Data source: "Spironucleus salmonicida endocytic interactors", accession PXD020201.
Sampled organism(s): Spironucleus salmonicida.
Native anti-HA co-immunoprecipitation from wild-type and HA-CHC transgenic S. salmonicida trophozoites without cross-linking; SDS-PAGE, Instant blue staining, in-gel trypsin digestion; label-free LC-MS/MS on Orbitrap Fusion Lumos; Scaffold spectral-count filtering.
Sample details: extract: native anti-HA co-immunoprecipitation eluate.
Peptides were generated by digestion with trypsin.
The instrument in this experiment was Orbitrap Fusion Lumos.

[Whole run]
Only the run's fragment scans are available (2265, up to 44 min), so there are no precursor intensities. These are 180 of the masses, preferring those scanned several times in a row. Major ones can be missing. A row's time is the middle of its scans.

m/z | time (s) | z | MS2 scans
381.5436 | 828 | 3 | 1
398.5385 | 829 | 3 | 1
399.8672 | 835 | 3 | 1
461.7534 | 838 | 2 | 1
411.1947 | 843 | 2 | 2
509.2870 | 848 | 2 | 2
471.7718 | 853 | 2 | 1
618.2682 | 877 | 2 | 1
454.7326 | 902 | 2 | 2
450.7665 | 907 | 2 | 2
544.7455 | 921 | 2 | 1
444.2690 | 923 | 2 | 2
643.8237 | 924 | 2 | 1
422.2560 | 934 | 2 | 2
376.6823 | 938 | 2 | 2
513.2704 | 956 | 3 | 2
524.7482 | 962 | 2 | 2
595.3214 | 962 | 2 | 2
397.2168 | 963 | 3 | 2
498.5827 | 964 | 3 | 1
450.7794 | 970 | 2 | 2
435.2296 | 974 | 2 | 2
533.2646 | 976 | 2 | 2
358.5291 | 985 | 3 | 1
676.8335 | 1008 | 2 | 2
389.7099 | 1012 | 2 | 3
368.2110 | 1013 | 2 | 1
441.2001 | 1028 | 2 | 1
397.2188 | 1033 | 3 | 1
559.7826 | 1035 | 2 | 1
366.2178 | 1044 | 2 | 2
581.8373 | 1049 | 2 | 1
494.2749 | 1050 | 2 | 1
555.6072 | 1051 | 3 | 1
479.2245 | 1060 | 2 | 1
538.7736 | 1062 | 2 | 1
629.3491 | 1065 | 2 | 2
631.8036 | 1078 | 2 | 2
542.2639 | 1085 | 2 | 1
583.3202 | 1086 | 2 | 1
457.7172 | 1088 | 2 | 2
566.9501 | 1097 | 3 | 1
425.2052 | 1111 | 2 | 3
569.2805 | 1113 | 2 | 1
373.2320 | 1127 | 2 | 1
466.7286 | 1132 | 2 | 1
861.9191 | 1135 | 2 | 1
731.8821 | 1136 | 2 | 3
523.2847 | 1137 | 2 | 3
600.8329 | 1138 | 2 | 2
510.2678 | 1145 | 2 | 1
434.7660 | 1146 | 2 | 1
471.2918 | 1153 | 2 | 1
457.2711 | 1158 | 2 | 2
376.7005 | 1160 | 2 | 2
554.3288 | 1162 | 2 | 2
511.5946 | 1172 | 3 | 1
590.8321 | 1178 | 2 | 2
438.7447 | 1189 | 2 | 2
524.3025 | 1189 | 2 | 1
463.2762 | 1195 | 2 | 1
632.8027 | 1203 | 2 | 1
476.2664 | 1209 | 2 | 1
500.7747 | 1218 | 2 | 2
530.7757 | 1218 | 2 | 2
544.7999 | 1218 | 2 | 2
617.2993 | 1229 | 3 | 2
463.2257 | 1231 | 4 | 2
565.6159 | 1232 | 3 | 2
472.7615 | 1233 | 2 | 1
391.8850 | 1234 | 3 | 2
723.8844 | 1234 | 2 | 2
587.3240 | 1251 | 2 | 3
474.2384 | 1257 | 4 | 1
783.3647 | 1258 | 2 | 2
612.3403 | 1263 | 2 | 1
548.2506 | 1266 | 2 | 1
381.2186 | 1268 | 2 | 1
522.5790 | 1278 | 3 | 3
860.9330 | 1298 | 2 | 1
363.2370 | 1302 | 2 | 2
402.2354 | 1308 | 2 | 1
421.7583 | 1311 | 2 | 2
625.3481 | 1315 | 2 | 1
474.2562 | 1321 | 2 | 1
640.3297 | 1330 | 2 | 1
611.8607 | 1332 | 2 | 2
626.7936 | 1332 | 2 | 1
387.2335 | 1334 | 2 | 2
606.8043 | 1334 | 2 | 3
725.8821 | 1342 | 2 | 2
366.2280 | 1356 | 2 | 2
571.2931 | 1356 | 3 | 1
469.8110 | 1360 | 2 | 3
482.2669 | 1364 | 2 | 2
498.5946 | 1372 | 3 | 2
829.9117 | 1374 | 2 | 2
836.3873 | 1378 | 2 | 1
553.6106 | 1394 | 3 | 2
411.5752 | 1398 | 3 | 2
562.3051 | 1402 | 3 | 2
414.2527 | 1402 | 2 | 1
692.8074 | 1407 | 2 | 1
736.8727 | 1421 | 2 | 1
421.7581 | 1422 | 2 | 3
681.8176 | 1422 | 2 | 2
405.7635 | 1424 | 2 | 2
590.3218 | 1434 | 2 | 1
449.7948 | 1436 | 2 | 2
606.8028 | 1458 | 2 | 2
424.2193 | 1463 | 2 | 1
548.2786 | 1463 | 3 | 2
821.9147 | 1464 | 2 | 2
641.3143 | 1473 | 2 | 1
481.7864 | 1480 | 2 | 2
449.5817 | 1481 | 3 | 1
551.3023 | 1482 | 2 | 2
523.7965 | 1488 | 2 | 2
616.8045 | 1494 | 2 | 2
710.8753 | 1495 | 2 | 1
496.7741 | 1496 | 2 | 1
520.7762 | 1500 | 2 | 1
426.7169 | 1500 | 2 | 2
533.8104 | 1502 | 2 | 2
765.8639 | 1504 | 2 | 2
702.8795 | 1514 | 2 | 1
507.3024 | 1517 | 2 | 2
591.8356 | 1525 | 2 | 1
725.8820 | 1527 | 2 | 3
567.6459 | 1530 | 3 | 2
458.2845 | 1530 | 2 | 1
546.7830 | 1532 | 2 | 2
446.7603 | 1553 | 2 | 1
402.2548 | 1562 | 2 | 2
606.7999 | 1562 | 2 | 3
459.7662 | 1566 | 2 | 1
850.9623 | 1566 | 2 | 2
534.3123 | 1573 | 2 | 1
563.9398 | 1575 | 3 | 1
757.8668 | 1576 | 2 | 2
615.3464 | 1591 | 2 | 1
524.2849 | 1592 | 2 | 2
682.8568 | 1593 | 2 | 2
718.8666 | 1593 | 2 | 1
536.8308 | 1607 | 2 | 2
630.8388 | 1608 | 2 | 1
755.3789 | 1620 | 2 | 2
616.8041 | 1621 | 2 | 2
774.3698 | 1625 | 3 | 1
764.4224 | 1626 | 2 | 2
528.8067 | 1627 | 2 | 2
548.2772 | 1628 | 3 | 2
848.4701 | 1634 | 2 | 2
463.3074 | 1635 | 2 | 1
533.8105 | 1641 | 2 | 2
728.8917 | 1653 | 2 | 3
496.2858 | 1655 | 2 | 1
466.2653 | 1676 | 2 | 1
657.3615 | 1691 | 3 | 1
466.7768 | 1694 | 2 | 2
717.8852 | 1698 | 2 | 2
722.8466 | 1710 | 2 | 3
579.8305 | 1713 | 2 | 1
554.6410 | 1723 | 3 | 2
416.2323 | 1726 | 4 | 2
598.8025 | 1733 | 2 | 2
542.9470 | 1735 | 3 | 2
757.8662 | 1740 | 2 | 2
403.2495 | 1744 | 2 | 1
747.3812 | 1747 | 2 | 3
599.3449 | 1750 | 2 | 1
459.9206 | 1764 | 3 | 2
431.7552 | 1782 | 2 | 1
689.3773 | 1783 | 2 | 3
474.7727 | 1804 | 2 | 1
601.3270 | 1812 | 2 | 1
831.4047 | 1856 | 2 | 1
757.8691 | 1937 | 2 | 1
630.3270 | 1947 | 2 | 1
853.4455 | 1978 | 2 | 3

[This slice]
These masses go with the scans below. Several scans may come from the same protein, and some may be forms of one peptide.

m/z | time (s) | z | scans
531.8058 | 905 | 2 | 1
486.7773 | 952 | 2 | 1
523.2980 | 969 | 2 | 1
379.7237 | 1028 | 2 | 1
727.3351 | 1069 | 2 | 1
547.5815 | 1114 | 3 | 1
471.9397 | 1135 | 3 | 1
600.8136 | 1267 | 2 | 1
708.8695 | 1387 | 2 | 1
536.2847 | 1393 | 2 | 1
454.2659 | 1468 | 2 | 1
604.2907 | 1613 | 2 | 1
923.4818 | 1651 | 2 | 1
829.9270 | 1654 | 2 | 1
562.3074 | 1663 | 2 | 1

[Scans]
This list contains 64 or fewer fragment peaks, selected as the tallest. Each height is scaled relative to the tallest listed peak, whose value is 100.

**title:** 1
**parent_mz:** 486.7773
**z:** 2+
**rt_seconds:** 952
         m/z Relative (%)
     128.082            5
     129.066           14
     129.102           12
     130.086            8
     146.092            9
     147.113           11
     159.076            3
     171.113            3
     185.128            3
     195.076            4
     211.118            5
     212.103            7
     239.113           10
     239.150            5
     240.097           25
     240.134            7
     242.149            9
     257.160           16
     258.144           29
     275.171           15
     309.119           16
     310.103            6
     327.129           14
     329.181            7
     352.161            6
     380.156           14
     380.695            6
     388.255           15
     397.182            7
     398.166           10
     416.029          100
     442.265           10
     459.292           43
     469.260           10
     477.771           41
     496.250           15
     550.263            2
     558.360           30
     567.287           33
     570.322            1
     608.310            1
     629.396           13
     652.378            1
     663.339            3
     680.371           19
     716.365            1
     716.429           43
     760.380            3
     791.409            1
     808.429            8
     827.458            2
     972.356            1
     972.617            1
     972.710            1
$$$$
Matched peaks: 147.113 (y1) | 275.171 (y2) | 388.255 (y3) | 459.292 (y4) | 558.360 (y5) | 629.396 (y6) | 716.429 (y7) | 129.102 (y1-18) | 130.086 (y1-17) | 257.160 (y2-18) | 258.144 (y2-17) | 442.265 (y4-17) | 827.458 (y8-17) | 239.113 (b2-18) | 240.097 (b2-17) | 327.129 (b3-17) | 397.182 (b4-18) | 398.166 (b4-17) | 496.250 (b5-18) | 567.287 (b6-18) | 680.371 (b7-18) | 808.429 (b8-18) | 477.771 (precursor-18^2) | 159.076 (int SA) | 171.113 (int AV) | 185.128 (int AL) | 242.149 (int LQ) | 329.181 (int SAVA)
Peptide call: QQSAVALQK
Estimated confidence: 0.99

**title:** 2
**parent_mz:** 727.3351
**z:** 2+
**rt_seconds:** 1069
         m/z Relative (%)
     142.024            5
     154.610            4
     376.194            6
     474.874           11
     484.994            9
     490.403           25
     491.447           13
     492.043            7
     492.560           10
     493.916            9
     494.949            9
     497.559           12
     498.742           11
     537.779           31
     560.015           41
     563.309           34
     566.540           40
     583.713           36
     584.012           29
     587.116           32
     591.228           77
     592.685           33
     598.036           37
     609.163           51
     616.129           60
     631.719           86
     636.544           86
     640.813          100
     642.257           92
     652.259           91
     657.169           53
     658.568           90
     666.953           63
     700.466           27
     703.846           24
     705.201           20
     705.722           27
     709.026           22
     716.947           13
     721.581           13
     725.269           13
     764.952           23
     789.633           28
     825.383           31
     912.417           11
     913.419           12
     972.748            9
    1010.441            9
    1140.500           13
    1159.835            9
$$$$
Matched peaks: 376.194 (y3) | 825.383 (y7) | 912.417 (y8) | 1140.500 (y10) | 913.419 (y8 13C)
Peptide call: EALNNSFSSQNSR
Estimated confidence: 0.90

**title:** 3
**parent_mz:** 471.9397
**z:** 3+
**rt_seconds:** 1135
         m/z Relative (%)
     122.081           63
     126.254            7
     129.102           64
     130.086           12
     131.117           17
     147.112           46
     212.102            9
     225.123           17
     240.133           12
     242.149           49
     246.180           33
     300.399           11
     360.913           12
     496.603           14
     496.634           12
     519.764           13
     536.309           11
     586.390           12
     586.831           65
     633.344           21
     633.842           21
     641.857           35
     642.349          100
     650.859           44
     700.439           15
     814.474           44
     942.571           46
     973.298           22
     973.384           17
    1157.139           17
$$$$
Matched peaks: 147.112 (y1) | 246.180 (y2) | 586.390 (y5) | 814.474 (y7) | 942.571 (y8) | 536.309 (y9^2) | 586.831 (y10^2) | 650.859 (y11^2) | 242.149 (b2) | 129.102 (y1-18) | 130.086 (y1-17) | 641.857 (y11-18^2) | 642.349 (y11-17^2) | 225.123 (b2-17) | 519.764 (b9-17^2)
Peptide call: IQTEKNNINLVK
Estimated confidence: 0.99

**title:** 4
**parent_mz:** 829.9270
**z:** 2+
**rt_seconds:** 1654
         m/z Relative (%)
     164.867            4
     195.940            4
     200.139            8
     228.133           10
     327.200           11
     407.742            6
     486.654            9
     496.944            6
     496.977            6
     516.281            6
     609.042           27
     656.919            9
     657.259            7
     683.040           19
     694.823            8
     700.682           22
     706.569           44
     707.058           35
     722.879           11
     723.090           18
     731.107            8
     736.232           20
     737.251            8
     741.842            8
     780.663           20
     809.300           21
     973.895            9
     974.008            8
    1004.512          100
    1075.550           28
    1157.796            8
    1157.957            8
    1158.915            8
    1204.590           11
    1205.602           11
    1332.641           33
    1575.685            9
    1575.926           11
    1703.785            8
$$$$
Matched peaks: 1004.512 (y9) | 1075.550 (y10) | 1204.590 (y11) | 1332.641 (y12) | 228.133 (b2) | 327.200 (b3) | 200.139 (a2) | 1205.602 (y11 13C)
Peptide call: NLVQEAPFGATQLDR
Estimated confidence: 0.90

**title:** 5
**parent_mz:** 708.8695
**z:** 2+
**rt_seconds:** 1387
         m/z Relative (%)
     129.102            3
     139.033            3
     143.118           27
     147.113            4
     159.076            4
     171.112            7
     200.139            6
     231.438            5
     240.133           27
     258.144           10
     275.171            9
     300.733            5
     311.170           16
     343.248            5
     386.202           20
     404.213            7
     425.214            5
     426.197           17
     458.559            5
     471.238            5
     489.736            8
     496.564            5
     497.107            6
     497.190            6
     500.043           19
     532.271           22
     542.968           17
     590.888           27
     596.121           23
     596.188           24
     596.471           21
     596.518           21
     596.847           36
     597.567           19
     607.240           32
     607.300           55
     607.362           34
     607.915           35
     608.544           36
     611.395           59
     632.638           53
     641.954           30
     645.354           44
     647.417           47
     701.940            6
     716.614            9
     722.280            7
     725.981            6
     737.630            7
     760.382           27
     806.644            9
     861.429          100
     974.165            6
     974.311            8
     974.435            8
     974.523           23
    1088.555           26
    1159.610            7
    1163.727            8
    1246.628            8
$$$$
Matched peaks: 147.113 (y1) | 275.171 (y2) | 404.213 (y3) | 532.271 (y4) | 645.354 (y5) | 760.382 (y6) | 861.429 (y7) | 1088.555 (y9) | 1246.628 (y11) | 171.112 (b2) | 258.144 (b3) | 129.102 (y1-18) | 386.202 (y3-18) | 240.133 (b3-18) | 311.170 (b4-18) | 425.214 (b5-18) | 426.197 (b5-17) | 143.118 (a2)
Peptide call: GISANLTDIQEQK
Estimated confidence: 0.99

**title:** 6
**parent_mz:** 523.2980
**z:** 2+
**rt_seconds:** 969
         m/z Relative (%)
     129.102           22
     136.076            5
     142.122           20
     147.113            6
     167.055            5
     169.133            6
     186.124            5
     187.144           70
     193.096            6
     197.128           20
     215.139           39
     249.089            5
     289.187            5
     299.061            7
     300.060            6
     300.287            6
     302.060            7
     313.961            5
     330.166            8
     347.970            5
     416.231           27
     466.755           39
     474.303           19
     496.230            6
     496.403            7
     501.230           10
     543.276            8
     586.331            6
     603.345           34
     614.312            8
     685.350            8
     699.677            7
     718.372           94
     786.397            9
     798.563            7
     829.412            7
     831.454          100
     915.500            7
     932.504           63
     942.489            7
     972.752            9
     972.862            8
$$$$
Matched peaks: 147.113 (y1) | 289.187 (y3) | 474.303 (y5) | 603.345 (y6) | 718.372 (y7) | 831.454 (y8) | 416.231 (y8^2) | 932.504 (y9) | 466.755 (y9^2) | 215.139 (b2) | 129.102 (y1-18) | 197.128 (b2-18) | 187.144 (a2) | 186.124 (int GK) | 330.166 (int TLD)
Peptide call: ITLDEGKAAK
Estimated confidence: 0.99

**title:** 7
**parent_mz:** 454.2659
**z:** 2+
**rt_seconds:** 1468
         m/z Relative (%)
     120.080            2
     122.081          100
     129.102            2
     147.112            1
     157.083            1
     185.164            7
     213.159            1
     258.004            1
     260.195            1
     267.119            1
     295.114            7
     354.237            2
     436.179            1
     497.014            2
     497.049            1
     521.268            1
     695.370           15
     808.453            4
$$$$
Matched peaks: 147.112 (y1) | 260.195 (y2) | 695.370 (y6) | 808.453 (y7) | 213.159 (b2) | 129.102 (y1-18) | 185.164 (a2) | 436.179 (int SSFN) | 120.080 (immonium F)
Peptide call: VLSSFNIK
Estimated confidence: 0.99

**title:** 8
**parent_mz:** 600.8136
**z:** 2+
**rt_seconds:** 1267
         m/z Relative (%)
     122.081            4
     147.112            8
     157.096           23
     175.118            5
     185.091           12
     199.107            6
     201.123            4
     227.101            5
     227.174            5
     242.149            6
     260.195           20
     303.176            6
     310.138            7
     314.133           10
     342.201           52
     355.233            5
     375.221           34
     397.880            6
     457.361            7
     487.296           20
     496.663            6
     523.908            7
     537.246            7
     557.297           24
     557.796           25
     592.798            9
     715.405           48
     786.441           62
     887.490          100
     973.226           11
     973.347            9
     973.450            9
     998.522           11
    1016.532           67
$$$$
Matched peaks: 175.118 (y1) | 303.176 (y2) | 487.296 (y4) | 715.405 (y6) | 786.441 (y7) | 887.490 (y8) | 1016.532 (y9) | 557.297 (y10^2) | 185.091 (b2) | 314.133 (b3) | 998.522 (y9-18) | 157.096 (a2) | 199.107 (int PE-28) | 227.101 (int PE) | 242.149 (int LQ) | 557.796 (y10^2 13C)
Peptide call: SPETADLALQR
Estimated confidence: 0.99

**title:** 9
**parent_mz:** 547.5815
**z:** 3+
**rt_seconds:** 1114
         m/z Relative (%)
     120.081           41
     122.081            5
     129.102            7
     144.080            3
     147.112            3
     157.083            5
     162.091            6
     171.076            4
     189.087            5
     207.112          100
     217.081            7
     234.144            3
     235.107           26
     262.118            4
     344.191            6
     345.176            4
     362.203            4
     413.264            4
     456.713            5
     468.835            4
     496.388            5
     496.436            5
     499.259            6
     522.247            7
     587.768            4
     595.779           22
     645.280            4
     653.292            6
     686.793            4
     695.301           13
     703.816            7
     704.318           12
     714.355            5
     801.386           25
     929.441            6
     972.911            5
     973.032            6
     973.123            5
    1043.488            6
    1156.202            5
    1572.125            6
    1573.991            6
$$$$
Matched peaks: 147.112 (y1) | 234.144 (y2) | 362.203 (y3) | 499.259 (y4) | 714.355 (y6) | 801.386 (y7) | 929.441 (y8) | 1043.488 (y9) | 522.247 (y9^2) | 595.779 (y10^2) | 653.292 (y11^2) | 703.816 (y12^2) | 235.107 (b2) | 129.102 (y1-18) | 344.191 (y3-18) | 345.176 (y3-17) | 456.713 (y8-17^2) | 695.301 (b12-18^2) | 207.112 (a2) | 171.076 (int ST-18) | 189.087 (int ST) | 217.081 (int TD) | 262.118 (int FN) | 120.081 (immonium F) | 704.318 (y12^2 13C)
Peptide call: SFTDFNQSTNHQSK
Estimated confidence: 0.99

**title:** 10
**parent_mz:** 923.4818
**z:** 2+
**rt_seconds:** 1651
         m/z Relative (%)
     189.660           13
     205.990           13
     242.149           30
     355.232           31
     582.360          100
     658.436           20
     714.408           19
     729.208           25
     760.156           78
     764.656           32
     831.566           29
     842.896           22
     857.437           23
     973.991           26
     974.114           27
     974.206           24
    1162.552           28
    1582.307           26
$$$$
Matched peaks: 242.149 (b2) | 355.232 (b3) | 582.360 (b5)
Peptide call: LQLLNYDSSTEPPIQK
Estimated confidence: 0.60
Alternatives: another sequence or form (0.40)

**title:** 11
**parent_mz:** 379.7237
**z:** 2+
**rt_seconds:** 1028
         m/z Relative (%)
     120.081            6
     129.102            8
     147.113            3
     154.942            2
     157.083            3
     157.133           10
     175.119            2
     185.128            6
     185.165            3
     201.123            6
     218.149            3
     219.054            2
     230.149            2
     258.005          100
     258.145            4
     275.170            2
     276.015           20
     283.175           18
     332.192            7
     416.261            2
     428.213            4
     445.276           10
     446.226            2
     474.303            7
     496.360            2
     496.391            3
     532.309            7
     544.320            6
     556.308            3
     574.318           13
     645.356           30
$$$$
Matched peaks: 147.113 (y1) | 218.149 (y2) | 332.192 (y3) | 445.276 (y4) | 574.318 (y5) | 645.356 (y6) | 185.128 (b2) | 129.102 (y1-18) | 201.123 (y2-17) | 556.308 (y5-18) | 157.133 (a2) | 428.213 (int AELN)
Peptide call: LAELNAK
Estimated confidence: 0.99

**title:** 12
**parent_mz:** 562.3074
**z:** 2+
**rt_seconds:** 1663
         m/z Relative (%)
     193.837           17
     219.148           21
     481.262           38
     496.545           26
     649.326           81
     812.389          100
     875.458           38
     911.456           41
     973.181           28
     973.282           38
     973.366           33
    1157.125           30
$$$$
Matched peaks: 649.326 (y5) | 812.389 (y6) | 911.456 (y7)
Peptide call: VLVYFEPTR
Estimated confidence: 0.90

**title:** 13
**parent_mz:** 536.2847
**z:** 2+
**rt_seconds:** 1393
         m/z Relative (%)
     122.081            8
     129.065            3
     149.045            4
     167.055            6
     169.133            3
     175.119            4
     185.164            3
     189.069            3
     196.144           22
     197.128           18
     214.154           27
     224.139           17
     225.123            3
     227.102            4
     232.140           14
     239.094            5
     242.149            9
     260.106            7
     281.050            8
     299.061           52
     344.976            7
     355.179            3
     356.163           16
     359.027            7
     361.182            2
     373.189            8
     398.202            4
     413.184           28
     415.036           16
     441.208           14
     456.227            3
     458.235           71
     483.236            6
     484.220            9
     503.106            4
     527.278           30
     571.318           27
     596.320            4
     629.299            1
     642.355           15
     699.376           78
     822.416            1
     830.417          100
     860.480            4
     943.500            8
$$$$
Matched peaks: 175.119 (y1) | 232.140 (y2) | 361.182 (y3) | 458.235 (y4) | 571.318 (y5) | 642.355 (y6) | 699.376 (y7) | 830.417 (y8) | 943.500 (y9) | 242.149 (b2) | 373.189 (b3) | 441.208 (y4-17) | 224.139 (b2-18) | 225.123 (b2-17) | 355.179 (b3-18) | 356.163 (b3-17) | 413.184 (b4-17) | 483.236 (b5-18) | 484.220 (b5-17) | 596.320 (b6-18) | 822.416 (b8-18) | 214.154 (a2) | 527.278 (precursor-18^2) | 129.065 (int GA) | 189.069 (int MG) | 227.102 (int PE) | 260.106 (int MGA)
Peptide call: QLMGALPEGR
Estimated confidence: 0.99

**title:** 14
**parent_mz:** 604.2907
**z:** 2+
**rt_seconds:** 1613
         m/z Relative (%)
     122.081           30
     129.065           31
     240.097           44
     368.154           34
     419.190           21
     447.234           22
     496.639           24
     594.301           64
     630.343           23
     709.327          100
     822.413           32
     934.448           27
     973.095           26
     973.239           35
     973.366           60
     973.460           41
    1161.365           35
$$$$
Matched peaks: 447.234 (y3) | 594.301 (y4) | 709.327 (y5) | 822.413 (y6) | 240.097 (b2-18) | 368.154 (b3-18)
Peptide call: EQQLDFNWK
Estimated confidence: 0.99

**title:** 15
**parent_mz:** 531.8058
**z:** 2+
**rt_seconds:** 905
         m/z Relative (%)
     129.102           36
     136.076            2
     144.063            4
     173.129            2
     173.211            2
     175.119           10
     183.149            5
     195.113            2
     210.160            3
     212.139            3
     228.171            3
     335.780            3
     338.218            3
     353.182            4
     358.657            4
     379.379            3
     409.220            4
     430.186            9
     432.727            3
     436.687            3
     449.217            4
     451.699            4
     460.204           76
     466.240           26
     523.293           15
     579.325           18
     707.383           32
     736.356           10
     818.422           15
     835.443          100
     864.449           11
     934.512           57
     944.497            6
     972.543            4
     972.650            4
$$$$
Matched peaks: 175.119 (y1) | 466.240 (y3) | 579.325 (y4) | 707.383 (y5) | 835.443 (y6) | 934.512 (y7) | 228.171 (b2) | 449.217 (y3-17) | 818.422 (y6-17) | 210.160 (b2-18) | 338.218 (b3-18) | 523.293 (precursor-17^2) | 136.076 (immonium Y)
Peptide call: KVQQIYQR
Estimated confidence: 0.99

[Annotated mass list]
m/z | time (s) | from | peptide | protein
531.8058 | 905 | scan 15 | KVQQIYQR | Uncharacterized protein (V6LY92)
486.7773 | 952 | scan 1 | QQSAVALQK | Tetratricopeptide repeat protein 21A/21B C-terminal ARM domain-containing protein (V6LH63)
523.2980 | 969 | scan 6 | ITLDEGKAAK | Tetratricopeptide repeat protein 21A/21B C-terminal ARM domain-containing protein (V6LH63)
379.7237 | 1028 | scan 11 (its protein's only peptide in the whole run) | LAELNAK | Uncharacterized protein (V6LTE7) (rests on one peptide)
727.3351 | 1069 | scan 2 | EALNNSFSSQNSR | Tetratricopeptide repeat protein 21A/21B C-terminal ARM domain-containing protein (V6LH63)
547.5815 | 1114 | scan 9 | SFTDFNQSTNHQSK | Raptor N-terminal CASPase-like domain-containing protein (V6LX33)
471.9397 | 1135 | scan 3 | IQTEKNNINLVK | Raptor N-terminal CASPase-like domain-containing protein (V6LX33)
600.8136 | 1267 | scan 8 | SPETADLALQR | Tetratricopeptide repeat protein 21A/21B C-terminal ARM domain-containing protein (V6LH63)
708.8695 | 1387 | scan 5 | GISANLTDIQEQK | Uncharacterized protein (V6LY92)
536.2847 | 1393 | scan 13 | QLMGALPEGR | Uncharacterized protein (V6LUQ4)
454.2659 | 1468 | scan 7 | VLSSFNIK | Raptor N-terminal CASPase-like domain-containing protein (V6LX33)
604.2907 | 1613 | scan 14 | EQQLDFNWK | Raptor N-terminal CASPase-like domain-containing protein (V6LX33)
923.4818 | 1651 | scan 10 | LQLLNYDSSTEPPIQK (uncertain) | Uncharacterized protein (V6LY92), if the peptide is right
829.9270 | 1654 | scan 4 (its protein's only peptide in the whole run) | NLVQEAPFGATQLDR | Flagella associated protein (V6LAX1) (rests on one peptide)
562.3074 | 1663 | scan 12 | VLVYFEPTR | Raptor N-terminal CASPase-like domain-containing protein (V6LX33)

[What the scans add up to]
- Scans 1, 2, 6 and 8: 4 peptides of Tetratricopeptide repeat protein 21A/21B C-terminal ARM domain-containing protein (SS50377_16177, V6LH63). These scans cover residues 288-298, 640-652, 1242-1250 and 1336-1345 of its 1555 residues.
- Scans 3, 7, 9, 12 and 14: 5 peptides of Raptor N-terminal CASPase-like domain-containing protein (SS50377_10362, V6LX33). These scans cover residues 319-326, 851-864, 1299-1307, 1725-1733 and 1745-1756 of its 1941 residues.
- Scans 5 and 15: 2 peptides of Uncharacterized protein (SS50377_11279, V6LY92). These scans cover residues 87-99 and 1296-1303 of its 2542 residues. Scan 10 may belong here too.